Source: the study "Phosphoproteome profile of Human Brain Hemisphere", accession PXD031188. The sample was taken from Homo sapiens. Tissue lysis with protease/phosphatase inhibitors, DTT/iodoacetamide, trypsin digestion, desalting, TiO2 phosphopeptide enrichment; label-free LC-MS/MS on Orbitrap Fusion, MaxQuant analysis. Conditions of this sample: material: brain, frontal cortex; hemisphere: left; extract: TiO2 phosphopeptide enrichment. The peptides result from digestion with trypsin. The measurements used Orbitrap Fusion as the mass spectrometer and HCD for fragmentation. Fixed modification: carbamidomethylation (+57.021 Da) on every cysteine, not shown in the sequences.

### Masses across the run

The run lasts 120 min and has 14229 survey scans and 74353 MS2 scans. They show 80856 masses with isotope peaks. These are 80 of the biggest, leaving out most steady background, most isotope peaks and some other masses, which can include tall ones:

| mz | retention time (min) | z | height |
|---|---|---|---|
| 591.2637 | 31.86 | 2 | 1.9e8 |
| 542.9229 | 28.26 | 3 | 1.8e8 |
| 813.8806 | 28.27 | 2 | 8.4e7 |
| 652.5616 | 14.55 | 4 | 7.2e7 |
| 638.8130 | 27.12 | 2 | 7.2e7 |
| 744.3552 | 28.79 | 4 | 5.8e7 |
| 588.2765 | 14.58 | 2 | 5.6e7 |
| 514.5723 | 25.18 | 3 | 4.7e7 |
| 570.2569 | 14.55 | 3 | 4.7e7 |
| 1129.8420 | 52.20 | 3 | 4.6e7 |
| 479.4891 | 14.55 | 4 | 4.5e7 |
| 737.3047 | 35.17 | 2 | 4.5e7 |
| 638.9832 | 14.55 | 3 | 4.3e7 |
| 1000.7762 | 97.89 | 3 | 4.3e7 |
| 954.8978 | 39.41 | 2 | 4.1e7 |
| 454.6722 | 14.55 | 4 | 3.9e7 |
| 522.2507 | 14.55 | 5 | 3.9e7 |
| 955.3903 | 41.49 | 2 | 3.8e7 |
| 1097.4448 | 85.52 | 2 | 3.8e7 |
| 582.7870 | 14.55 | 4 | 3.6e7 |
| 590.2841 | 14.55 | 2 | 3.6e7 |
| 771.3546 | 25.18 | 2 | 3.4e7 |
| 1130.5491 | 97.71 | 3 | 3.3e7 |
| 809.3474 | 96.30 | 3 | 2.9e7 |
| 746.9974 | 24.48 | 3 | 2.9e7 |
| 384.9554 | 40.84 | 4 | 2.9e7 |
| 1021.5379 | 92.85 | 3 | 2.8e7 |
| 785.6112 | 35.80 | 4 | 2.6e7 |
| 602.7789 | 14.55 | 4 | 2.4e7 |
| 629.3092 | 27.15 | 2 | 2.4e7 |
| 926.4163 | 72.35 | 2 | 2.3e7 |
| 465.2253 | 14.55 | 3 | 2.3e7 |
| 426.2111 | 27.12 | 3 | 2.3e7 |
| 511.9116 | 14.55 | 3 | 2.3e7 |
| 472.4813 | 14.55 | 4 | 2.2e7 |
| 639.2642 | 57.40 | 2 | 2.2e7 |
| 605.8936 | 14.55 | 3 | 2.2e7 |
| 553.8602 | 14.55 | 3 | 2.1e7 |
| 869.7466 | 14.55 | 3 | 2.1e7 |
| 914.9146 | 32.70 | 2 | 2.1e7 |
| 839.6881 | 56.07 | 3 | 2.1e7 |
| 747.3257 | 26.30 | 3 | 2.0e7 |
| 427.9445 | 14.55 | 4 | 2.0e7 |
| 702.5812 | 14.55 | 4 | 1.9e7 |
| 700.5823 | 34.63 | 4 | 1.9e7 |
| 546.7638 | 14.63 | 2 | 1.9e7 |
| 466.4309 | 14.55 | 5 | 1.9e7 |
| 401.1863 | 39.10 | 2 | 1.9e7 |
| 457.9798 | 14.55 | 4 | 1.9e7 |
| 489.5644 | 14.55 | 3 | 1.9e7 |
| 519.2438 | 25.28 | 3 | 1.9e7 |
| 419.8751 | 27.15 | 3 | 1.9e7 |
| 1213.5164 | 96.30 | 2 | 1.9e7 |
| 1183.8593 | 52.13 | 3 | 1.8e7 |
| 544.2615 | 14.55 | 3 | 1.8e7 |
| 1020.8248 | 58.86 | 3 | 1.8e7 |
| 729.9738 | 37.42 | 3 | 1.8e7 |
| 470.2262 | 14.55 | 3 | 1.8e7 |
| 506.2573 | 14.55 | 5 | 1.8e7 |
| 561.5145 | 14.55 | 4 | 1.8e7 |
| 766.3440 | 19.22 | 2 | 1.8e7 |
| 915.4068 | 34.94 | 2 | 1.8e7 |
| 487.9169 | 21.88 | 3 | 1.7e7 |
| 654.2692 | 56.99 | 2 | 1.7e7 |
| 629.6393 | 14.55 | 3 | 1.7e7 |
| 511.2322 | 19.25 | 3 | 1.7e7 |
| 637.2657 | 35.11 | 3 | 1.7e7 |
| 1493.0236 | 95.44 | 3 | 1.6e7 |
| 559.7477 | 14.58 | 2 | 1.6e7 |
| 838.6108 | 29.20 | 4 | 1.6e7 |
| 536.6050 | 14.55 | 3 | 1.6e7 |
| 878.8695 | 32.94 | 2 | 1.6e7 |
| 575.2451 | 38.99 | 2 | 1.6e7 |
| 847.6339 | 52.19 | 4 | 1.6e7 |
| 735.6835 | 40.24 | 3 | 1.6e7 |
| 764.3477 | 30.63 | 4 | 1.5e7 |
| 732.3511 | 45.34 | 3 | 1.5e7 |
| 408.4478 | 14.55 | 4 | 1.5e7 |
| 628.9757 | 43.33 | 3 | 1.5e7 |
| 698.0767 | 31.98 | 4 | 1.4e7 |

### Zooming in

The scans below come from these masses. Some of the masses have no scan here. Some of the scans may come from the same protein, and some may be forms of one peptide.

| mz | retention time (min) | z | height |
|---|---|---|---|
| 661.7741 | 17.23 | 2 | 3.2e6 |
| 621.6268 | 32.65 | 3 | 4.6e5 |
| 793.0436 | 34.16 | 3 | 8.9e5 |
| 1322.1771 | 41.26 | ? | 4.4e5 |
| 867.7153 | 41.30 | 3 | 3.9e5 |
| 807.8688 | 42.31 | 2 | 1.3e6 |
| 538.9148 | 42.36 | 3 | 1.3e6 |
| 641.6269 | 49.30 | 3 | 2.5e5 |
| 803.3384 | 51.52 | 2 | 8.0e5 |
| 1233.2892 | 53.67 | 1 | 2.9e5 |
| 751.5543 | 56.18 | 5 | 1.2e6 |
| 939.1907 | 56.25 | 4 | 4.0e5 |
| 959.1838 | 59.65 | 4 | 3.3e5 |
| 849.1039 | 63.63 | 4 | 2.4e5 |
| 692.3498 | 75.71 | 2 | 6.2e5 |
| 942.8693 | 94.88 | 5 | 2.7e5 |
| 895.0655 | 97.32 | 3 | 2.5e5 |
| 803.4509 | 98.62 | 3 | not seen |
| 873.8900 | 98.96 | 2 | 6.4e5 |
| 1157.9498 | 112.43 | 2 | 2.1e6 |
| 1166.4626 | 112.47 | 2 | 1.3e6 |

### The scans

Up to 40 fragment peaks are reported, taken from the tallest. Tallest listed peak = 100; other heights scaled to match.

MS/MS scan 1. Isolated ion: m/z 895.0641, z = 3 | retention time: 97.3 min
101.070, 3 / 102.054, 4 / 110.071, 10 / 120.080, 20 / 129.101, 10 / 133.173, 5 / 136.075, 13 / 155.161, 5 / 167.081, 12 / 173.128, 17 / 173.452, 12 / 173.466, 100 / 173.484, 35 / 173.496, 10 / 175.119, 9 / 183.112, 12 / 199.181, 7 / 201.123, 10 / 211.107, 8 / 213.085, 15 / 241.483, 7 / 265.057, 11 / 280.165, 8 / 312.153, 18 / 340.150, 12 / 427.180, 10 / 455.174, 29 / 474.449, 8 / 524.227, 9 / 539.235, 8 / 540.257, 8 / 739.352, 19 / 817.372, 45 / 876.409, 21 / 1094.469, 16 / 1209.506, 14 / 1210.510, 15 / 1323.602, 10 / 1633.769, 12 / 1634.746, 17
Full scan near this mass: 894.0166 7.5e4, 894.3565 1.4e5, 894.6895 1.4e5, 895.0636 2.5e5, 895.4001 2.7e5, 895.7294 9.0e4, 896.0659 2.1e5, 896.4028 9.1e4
Marked peaks:
- y1 +R, 175.119
- y4 +GCF, 539.235
- y6 +SL, 739.352
- y7 +H, 876.409
- y9 +SM, 1094.469
- y10 +D, 1209.506
- y14(2+), 817.372
- b2 +SL, 201.123
- b2-18, 183.112
- b3-18, 280.165
- a2, 173.128
- internal PDV, 312.153
- internal DPDV, 427.180
- E immonium, 102.054
- H immonium, 110.071
- F immonium, 120.080
- y10 13C, 1210.510
First choice: SLPS[Phospho]LEDIDPDVLDSMHSLGCFR
Confidence: 0.60
Competing matches: S[Phospho]LPSLEDIDPDVLDSMHSLGCFR (prob. 0.30)
Positional isomers that this scan does not fully resolve.
Protein: Isoform 4 of Serine/threonine-protein kinase BRSK2 (BRSK2, Q8IWQ3-4) (or a close relative)

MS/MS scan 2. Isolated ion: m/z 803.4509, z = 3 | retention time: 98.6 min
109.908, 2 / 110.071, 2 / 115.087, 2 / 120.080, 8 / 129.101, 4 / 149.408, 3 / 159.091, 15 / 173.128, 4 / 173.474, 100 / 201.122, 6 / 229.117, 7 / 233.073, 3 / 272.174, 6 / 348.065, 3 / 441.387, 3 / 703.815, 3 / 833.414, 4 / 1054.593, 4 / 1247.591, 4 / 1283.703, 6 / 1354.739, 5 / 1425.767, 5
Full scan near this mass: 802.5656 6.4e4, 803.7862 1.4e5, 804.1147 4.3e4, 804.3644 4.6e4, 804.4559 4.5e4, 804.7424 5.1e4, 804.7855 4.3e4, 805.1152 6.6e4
Marked peaks:
- b2 +VE, 229.117
- b10, 1054.593
- b13 +AGT, 1283.703
- b14 +A, 1354.739
- b15 +A, 1425.767
- a2, 201.122
- W immonium, 159.091
First choice: VEWIAAVTIAAGTAAIGYLAYKR
Confidence: 0.60
Competing matches: other (prob. 0.40)
Protein: CDGSH iron-sulfur domain-containing protein 1 (CISD1, Q9NZ45), if the peptide is right

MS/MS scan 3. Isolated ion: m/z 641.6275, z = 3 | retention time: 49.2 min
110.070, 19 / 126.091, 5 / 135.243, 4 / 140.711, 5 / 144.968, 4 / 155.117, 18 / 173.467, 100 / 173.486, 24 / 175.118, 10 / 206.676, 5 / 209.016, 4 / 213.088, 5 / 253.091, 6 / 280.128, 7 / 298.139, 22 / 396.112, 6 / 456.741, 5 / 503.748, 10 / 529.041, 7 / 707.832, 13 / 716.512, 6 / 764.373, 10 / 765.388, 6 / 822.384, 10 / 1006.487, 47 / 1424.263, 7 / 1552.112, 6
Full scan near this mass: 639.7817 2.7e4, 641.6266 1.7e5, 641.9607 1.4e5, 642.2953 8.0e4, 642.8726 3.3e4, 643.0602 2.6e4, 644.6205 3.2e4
Marked peaks:
- y1 +R, 175.118
- y8, 1006.487
- y8(2+), 503.748
- y12(2+), 707.832
- y13(2+) +I, 764.373
- b3 +S[Phospho]LD, 396.112
- b3-98, 298.139
- a2, 253.091
- H immonium, 110.070
First choice: S[Phospho]LDIAEAHPQFSKEDR
Confidence: 0.90
Protein: Isoform 4 of Serine/threonine-protein kinase BRSK2 (BRSK2, Q8IWQ3-4)

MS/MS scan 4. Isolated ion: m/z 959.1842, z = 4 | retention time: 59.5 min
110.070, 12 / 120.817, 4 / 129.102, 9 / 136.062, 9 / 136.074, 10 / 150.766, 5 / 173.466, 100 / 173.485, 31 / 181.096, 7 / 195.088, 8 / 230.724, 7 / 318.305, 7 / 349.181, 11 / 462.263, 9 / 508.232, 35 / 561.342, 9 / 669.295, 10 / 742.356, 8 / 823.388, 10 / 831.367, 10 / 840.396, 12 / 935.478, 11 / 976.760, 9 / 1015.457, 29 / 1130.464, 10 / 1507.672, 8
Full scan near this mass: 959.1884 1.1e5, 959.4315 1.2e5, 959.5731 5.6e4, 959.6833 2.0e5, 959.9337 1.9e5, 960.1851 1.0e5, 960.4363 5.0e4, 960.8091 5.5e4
Marked peaks:
- y3 +SSR, 349.181
- y4 +L, 462.263
- y5 +V, 561.342
- y8 +PNY[Phospho], 1015.457
- y8(2+), 508.232
- b2 +HG, 195.088
- b15(2+), 840.396
- b18(3+) +PDN, 669.295
- H immonium, 110.070
- Y immonium, 136.074
First choice: HGGYKPSDEHKTDLNPDNLQGGDDLDPNY[Phospho]VLSSR
Confidence: 0.60
Competing matches: other (prob. 0.40)
Protein: Creatine kinase B-type (CKB, P12277), if the peptide is right

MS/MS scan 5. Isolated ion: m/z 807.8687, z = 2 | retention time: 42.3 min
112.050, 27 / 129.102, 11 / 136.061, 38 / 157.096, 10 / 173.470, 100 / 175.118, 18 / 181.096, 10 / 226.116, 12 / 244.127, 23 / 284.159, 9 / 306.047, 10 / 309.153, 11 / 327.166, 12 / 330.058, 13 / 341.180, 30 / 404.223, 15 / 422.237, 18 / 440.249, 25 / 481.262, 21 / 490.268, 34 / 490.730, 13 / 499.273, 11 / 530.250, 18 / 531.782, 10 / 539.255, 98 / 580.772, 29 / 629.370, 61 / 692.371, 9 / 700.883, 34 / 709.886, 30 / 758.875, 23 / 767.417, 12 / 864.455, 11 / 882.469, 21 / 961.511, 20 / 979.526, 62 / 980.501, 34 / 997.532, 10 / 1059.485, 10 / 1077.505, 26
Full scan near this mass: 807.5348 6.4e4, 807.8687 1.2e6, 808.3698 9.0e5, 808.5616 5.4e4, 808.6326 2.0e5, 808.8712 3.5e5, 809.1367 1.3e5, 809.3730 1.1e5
Marked peaks:
- y1 +R, 175.118
- y3 +TQ, 404.223
- y5 +PK, 629.370
- y8(2+) +PSS[Phospho], 490.730
- y9 +P, 1077.505
- y9(2+), 539.255
- b2 +VG, 157.096
- b3 +S, 244.127
- y8-98, 882.469
- y9-98, 979.526
- y9-18, 1059.485
- y9-98(2+), 490.268
- y9-18(2+), 530.250
- y10-98(2+), 580.772
- b3-18, 226.116
- b5-98, 440.249
- a2, 129.102
- p-98(2+), 758.875
First choice: VGSLT[Phospho]PPSS[Phospho]PKTQR
Confidence: 0.90
Competing matches: VGSLT[Phospho]PPS[Phospho]SPKTQR (prob. 0.10)
Positional isomers that this scan does not fully resolve.
Protein: AP2-associated protein kinase 1 (AAK1, Q2M2I8)

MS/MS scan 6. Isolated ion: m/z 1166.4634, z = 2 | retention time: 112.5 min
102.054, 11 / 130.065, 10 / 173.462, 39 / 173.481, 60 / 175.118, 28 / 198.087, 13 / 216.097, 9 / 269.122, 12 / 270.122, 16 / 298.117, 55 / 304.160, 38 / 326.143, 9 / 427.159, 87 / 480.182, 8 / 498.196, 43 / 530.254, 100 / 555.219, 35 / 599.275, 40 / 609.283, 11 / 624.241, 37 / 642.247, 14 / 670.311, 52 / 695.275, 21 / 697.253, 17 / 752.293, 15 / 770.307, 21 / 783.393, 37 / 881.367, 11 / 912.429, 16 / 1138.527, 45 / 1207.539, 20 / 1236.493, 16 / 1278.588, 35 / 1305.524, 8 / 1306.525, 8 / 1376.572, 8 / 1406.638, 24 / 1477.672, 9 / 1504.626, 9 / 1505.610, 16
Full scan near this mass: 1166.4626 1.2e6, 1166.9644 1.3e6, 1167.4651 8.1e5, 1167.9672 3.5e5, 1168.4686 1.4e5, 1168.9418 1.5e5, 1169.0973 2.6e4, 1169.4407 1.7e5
Marked peaks:
- y1 +R, 175.118
- y2 +E, 304.160
- y4 +PE, 530.254
- y5 +S[Phospho], 697.253
- y7 +LA, 881.367
- y5-98, 599.275
- y6-98, 670.311
- y7-98, 783.393
- y8-98, 912.429
- y10-98, 1138.527
- y11-98, 1305.524
- y12-98, 1376.572
- y14-98, 1504.626
- b2-17, 298.117
- b3-17, 427.159
- b4-17, 498.196
- b5-17, 555.219
- b6-17, 642.247
- b8-17, 770.307
- internal AGS-18, 198.087
- internal AGS, 216.097
- E immonium, 102.054
- y11-98 13C, 1306.525
First choice: QWEAGSAGAAS[Phospho]PEELAS[Phospho]PEER
Confidence: 0.99
Protein: Kelch repeat and BTB domain-containing protein 11 (KBTBD11, O94819)

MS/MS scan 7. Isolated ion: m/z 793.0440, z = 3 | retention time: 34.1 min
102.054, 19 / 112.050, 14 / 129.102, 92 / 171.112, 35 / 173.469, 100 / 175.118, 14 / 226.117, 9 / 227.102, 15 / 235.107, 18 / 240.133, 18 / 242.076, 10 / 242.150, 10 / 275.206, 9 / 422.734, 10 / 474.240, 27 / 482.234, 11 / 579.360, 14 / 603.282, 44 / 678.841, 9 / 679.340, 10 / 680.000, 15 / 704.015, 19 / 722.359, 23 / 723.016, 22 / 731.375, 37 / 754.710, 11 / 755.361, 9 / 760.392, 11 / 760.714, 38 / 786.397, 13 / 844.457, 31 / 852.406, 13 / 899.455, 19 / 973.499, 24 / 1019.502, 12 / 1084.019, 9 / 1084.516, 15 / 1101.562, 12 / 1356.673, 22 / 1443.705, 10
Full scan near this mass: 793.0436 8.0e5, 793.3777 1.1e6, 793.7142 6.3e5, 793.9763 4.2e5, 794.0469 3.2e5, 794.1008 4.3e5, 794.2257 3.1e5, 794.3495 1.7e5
Marked peaks:
- y1 +R, 175.118
- y4 +QGN, 474.240
- y5 +E, 603.282
- y6 +K, 731.375
- y7 +L, 844.457
- y7(2+), 422.734
- y8 +E, 973.499
- y9 +Q, 1101.562
- y12 +PSA, 1356.673
- y12(2+), 678.841
- y13 +S, 1443.705
- y13(2+), 722.359
- y14(2+) +K, 786.397
- y16(2+) +PE, 899.455
- b2 +LG, 171.112
- b3 +A, 242.150
- y20-98(2+), 1019.502
- b7-98, 482.234
- internal PE, 227.102
- E immonium, 102.054
- y12(2+) 13C, 679.340
First choice: LGAGGGS[Phospho]PEKSPSAQELKEQGNR
Confidence: 0.99
Protein: E3 ubiquitin-protein ligase CHIP (STUB1, Q9UNE7)

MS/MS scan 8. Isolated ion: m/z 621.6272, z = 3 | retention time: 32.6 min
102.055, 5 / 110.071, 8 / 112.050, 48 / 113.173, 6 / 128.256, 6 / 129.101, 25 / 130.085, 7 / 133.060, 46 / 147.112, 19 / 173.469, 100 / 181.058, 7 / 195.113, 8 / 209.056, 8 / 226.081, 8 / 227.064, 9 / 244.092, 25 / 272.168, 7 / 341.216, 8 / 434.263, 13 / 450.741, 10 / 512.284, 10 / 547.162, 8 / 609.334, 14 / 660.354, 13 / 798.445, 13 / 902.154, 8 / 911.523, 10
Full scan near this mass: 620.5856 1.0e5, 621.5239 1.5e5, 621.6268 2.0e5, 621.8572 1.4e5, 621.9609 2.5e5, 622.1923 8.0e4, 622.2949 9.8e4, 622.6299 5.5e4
Marked peaks:
- y1 +K, 147.112
- y4 +STV, 434.263
- y7 +NHI, 798.445
- y8 +I, 911.523
- b2 +DQ, 244.092
- y1-18, 129.101
- y1-17, 130.085
- y12-98(2+), 660.354
- b2-18, 226.081
- b2-17, 227.064
- H immonium, 110.071
First choice: DQTTS[Phospho]TTHINHISTVK
Confidence: 0.45
Competing matches: DQTTST[Phospho]THINHISTVK (prob. 0.25); DQTTSTT[Phospho]HINHISTVK (prob. 0.15); other (prob. 0.15)
Positional isomers that this scan does not fully resolve.
Protein: Protein FAM171B (FAM171B, Q6P995)

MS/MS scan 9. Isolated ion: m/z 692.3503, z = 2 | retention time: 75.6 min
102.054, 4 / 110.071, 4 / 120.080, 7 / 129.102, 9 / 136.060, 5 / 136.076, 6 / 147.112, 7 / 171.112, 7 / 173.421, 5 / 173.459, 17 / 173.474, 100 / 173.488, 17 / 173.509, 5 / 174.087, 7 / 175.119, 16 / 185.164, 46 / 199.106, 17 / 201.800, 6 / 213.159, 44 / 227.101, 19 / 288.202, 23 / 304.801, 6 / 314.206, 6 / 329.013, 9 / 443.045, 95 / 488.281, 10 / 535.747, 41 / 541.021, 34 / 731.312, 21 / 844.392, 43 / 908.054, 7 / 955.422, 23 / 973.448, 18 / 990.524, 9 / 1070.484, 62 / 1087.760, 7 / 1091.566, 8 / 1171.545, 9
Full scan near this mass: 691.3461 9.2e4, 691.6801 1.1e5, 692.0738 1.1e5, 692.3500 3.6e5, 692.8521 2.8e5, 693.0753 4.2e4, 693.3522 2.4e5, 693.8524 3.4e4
Marked peaks:
- y1 +R, 175.119
- y2 +L, 288.202
- y4 +AE, 488.281
- y5 +Y[Phospho], 731.312
- y6 +L, 844.392
- y7 +E, 973.448
- y8 +P, 1070.484
- y8(2+), 535.747
- y9 +T, 1171.545
- b2 +VL, 213.159
- b3 +T, 314.206
- y7-18, 955.422
- a2, 185.164
- internal TP-28, 171.112
- internal TP, 199.106
- internal PE, 227.101
- E immonium, 102.054
- Y immonium, 136.076
First choice: VLTPELY[Phospho]AELR
Confidence: 0.99
Protein: Creatine kinase B-type (CKB, P12277)

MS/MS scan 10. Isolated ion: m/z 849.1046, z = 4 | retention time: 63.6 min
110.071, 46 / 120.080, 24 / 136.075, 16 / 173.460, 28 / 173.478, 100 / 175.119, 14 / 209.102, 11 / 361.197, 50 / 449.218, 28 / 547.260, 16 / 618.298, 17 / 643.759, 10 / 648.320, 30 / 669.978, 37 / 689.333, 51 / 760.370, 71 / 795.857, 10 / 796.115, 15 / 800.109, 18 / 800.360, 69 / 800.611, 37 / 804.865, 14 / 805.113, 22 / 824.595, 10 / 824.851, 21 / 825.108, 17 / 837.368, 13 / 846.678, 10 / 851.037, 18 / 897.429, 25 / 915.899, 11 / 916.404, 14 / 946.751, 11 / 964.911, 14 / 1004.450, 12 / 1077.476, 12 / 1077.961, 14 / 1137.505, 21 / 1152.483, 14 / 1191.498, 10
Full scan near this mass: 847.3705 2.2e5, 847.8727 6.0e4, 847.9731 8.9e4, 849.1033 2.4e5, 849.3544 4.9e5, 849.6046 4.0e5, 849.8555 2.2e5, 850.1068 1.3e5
Marked peaks:
- y1 +R, 175.119
- y2 +W, 361.197
- y4 +GE, 547.260
- y5 +A, 618.298
- y6 +A, 689.333
- y7 +A, 760.370
- y8 +H, 897.429
- y8(2+), 449.218
- y14(2+), 804.865
- y18(3+), 669.978
- y14-18(2+), 795.857
- b20-98(2+), 964.911
- internal HA, 209.102
- H immonium, 110.071
- F immonium, 120.080
- Y immonium, 136.075
First choice: AGS[Phospho]RPQS[Phospho]PSGDADARGDAAVYCFHAAAGEWR
Confidence: 0.55
Competing matches: AGSRPQS[Phospho]PS[Phospho]GDADARGDAAVYCFHAAAGEWR (prob. 0.25); AGS[Phospho]RPQSPS[Phospho]GDADARGDAAVYCFHAAAGEWR (prob. 0.05)
Positional isomers that this scan does not fully resolve.
Protein: Kelch repeat and BTB domain-containing protein 11 (KBTBD11, O94819)

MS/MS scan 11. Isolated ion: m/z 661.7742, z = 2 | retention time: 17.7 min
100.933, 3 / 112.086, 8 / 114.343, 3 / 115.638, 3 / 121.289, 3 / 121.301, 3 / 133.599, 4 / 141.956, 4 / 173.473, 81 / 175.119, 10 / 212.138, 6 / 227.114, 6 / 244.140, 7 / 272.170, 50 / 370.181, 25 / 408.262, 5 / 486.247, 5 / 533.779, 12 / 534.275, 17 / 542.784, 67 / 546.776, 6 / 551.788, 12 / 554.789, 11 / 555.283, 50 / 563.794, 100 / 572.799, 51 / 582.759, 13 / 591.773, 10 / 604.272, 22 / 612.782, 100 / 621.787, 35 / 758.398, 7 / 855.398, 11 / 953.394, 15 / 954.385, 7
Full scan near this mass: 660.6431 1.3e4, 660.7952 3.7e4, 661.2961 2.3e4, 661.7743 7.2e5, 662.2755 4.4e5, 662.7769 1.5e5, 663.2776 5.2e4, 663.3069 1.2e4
Marked peaks:
- y1 +R, 175.119
- y2 +P, 272.170
- y6, 855.398
- b2 +SR, 244.140
- b2-17, 227.114
- b4-98, 370.181
- b8-98, 953.394
- p-98(2+), 612.782
- R-17 immonium, 112.086
First choice: SRGS[Phospho]PRYS[Phospho]PR
Confidence: 0.70
Competing matches: other (prob. 0.30)
Protein: Serine/arginine-rich splicing factor 1 (SRSF1, Q07955), if the peptide is right

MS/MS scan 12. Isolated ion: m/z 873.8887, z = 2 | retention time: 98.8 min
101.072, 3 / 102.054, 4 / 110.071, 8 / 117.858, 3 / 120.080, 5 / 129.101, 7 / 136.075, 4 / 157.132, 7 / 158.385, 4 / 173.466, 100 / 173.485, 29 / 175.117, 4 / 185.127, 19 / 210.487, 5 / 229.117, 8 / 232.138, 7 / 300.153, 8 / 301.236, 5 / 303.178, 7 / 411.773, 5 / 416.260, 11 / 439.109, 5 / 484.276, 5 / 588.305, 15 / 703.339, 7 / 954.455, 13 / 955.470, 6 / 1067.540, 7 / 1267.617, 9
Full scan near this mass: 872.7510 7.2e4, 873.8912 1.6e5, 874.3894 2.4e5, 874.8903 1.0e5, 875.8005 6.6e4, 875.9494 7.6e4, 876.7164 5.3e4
Marked peaks:
- y1 +R, 175.117
- y2 +G, 232.138
- y3 +A, 303.178
- y4 +L, 416.260
- y6 +GD, 588.305
- y7 +D, 703.339
- b2 +LA, 185.127
- b5 +VEA, 484.276
- a2, 157.132
- internal AVE, 300.153
- E immonium, 102.054
First choice: LAVEALS[Phospho]S[Phospho]LDGDLAGR
Confidence: 0.99
Protein: Creatine kinase B-type (CKB, P12277)

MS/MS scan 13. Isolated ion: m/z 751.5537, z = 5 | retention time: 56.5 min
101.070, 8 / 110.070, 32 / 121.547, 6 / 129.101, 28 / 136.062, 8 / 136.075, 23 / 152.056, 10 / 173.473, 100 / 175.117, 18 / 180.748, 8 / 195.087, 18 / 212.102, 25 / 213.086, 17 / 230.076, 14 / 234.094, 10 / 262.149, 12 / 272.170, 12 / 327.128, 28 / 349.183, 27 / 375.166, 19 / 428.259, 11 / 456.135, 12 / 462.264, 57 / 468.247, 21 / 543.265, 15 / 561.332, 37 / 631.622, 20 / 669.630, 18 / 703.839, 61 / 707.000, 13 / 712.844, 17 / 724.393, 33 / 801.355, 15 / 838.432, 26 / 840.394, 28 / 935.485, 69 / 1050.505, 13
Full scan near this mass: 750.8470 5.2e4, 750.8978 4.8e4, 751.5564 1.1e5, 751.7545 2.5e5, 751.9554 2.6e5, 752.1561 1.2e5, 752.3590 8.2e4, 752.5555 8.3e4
Marked peaks:
- y1 +R, 175.117
- y2 +S, 262.149
- y3 +S, 349.183
- y4 +L, 462.264
- y5 +V, 561.332
- y6 +Y, 724.393
- y7 +N, 838.432
- y8 +P, 935.485
- y8(2+), 468.247
- y9 +D, 1050.505
- b2 +HG, 195.087
- b5 +GYK, 543.265
- b15(2+), 840.394
- b19(3+), 707.000
- y5-18(2+), 272.170
- b3-18, 234.094
- internal NP, 212.102
- internal PD, 213.086
- internal DN, 230.076
- internal NPD, 327.128
- internal PNY, 375.166
- Q immonium, 101.070
- H immonium, 110.070
- Y immonium, 136.075
First choice: HGGYKPSDEHKTDLNPDNLQGGDDLDPNYVLSSR
Confidence: 0.90
Protein: Creatine kinase B-type (CKB, P12277)

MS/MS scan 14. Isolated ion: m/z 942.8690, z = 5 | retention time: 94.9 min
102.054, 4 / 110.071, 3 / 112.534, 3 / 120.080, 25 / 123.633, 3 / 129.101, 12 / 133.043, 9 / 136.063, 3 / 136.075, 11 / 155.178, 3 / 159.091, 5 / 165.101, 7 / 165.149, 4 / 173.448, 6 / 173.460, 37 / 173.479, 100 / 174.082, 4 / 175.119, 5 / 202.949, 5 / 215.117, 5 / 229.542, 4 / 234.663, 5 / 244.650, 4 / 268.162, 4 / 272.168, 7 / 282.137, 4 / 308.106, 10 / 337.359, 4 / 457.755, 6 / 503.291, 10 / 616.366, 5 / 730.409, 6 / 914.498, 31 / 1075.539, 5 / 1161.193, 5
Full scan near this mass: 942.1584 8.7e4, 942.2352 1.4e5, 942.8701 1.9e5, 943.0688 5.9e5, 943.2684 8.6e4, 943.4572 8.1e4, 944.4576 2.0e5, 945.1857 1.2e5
Marked peaks:
- y1 +R, 175.119
- y5, 503.291
- y6 +L, 616.366
- y7 +N, 730.409
- y9 +PS, 914.498
- y9(2+), 457.755
- b2 +FC, 308.106
- E immonium, 102.054
- H immonium, 110.071
- F immonium, 120.080
- C(cam) immonium, 133.043
- Y immonium, 136.075
- W immonium, 159.091
First choice: FCTGLTQIETLFKSKDYEFMWNPHLGYILTCPSNLGTGLR with an M+2 precursor
Confidence: 0.55
Competing matches: other (prob. 0.45)
Protein: Creatine kinase B-type (CKB, P12277), if the peptide is right

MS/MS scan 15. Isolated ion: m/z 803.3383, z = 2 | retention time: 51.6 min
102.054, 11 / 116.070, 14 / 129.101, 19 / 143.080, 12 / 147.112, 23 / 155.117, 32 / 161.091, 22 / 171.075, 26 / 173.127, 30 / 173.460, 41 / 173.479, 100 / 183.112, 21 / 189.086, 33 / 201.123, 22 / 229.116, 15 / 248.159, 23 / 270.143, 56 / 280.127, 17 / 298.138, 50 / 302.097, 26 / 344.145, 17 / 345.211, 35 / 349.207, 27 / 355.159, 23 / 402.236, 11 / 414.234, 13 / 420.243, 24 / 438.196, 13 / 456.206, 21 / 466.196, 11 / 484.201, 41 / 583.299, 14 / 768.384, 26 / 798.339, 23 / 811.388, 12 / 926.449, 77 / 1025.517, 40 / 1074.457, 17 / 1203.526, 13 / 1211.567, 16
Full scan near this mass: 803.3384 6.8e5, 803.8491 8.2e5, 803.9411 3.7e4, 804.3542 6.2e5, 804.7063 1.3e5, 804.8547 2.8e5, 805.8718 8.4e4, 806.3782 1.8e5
Marked peaks:
- y1 +K, 147.112
- y2 +T, 248.159
- y3 +P, 345.211
- y7, 798.339
- b2 +ST, 189.086
- y1-18, 129.101
- y4-98, 414.234
- b2-18, 171.075
- b3-18, 270.143
- a2, 161.091
- internal VED, 344.145
- E immonium, 102.054
First choice: STVEDFEANTS[Phospho]PTK
Confidence: 0.95
Protein: Protein FAM171B (FAM171B, Q6P995)

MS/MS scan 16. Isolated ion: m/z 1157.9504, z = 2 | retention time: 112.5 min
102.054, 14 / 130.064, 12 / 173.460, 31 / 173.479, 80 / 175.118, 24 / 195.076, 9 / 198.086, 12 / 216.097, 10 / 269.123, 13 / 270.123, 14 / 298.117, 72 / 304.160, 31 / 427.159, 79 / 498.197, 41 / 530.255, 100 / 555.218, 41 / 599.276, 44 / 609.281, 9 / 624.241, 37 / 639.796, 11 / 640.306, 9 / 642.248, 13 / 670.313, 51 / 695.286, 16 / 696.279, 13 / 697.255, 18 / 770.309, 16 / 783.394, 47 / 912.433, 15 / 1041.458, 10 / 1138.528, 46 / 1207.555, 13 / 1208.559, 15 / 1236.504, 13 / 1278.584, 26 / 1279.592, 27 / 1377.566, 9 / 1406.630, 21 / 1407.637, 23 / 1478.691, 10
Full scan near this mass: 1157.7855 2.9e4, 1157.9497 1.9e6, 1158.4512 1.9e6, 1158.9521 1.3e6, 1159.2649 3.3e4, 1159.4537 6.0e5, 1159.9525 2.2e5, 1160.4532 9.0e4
Relative to scan 6, the neutral mass is about 17.03 Da lighter. The peaks in common include scan 6's y1, y2, y4 and y5.
Marked peaks:
- y1 +R, 175.118
- y2 +E, 304.160
- y4 +PE, 530.255
- y5 +S[Phospho], 697.255
- y10, 1236.504
- b2 +[Gln->pyro-Glu]-QW, 298.117
- b3 +E, 427.159
- b4 +A, 498.197
- b5 +G, 555.218
- b6 +S, 642.248
- b8 +AG, 770.309
- y5-98, 599.276
- y6-98, 670.313
- y7-98, 783.394
- y8-98, 912.433
- y10-98, 1138.528
- b6-18, 624.241
- a2, 270.123
- internal AGS-18, 198.086
- internal AGS, 216.097
- E immonium, 102.054
First choice: [Gln->pyro-Glu]-QWEAGSAGAAS[Phospho]PEELAS[Phospho]PEER
Confidence: 0.99
Protein: Kelch repeat and BTB domain-containing protein 11 (KBTBD11, O94819)

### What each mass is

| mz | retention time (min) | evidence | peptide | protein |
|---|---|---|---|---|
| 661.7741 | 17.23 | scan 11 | SRGS[Phospho]PRYS[Phospho]PR (uncertain) | SRSF1, if the peptide is right |
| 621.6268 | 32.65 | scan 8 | DQTTS[Phospho]TTHINHISTVK (site uncertain) | FAM171B |
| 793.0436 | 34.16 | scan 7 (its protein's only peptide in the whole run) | LGAGGGS[Phospho]PEKSPSAQELKEQGNR | STUB1 (rests on one peptide) |
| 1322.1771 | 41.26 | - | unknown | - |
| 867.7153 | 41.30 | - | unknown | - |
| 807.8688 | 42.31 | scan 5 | VGSLT[Phospho]PPSS[Phospho]PKTQR (site uncertain) | AAK1 |
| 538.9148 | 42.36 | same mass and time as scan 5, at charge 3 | VGSLT[Phospho]PPSS[Phospho]PKTQR (site uncertain) | AAK1 |
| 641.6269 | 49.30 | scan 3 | S[Phospho]LDIAEAHPQFSKEDR | BRSK2 |
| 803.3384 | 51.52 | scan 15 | STVEDFEANTS[Phospho]PTK | FAM171B |
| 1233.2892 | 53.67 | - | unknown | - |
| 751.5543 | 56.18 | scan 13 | HGGYKPSDEHKTDLNPDNLQGGDDLDPNYVLSSR | CKB |
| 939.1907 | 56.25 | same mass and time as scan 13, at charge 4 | HGGYKPSDEHKTDLNPDNLQGGDDLDPNYVLSSR | CKB |
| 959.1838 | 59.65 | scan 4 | HGGYKPSDEHKTDLNPDNLQGGDDLDPNY[Phospho]VLSSR (uncertain) | CKB, if the peptide is right |
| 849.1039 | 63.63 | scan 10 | AGS[Phospho]RPQS[Phospho]PSGDADARGDAAVYCFHAAAGEWR (site uncertain) | KBTBD11 |
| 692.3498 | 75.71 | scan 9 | VLTPELY[Phospho]AELR | CKB |
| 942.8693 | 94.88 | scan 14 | FCTGLTQIETLFKSKDYEFMWNPHLGYILTCPSNLGTGLR with an M+2 precursor (uncertain) | CKB, if the peptide is right |
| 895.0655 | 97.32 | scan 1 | SLPS[Phospho]LEDIDPDVLDSMHSLGCFR (site uncertain) | BRSK2 (or a close relative) |
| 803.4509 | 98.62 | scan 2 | VEWIAAVTIAAGTAAIGYLAYKR (uncertain) | CISD1, if the peptide is right |
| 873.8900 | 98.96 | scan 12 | LAVEALS[Phospho]S[Phospho]LDGDLAGR | CKB |
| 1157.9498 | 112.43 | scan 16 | [Gln->pyro-Glu]-QWEAGSAGAAS[Phospho]PEELAS[Phospho]PEER | KBTBD11 |
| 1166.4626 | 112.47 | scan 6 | QWEAGSAGAAS[Phospho]PEELAS[Phospho]PEER | KBTBD11 |

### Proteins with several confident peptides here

- Scans 1 and 3: 2 peptides of Isoform 4 of Serine/threonine-protein kinase BRSK2 (BRSK2, Q8IWQ3-4). These scans cover residues 291-313 and 416-431 of its 696 residues. 1 of the peptides could also come from a close relative.
- Scans 6, 10 and 16: 2 peptides of Kelch repeat and BTB domain-containing protein 11 (KBTBD11, O94819). These scans cover residues 77-97 and 308-338 of its 623 residues.
- Scans 8 and 15: 2 peptides of Protein FAM171B (FAM171B, Q6P995). These scans cover residues 401-416 and 784-797 of its 826 residues.
- Scans 9, 12 and 13: 3 peptides of Creatine kinase B-type (CKB, P12277). These scans cover residues 33-43, 97-130 and 157-172 of its 381 residues. Scans 4 and 14 may belong here too.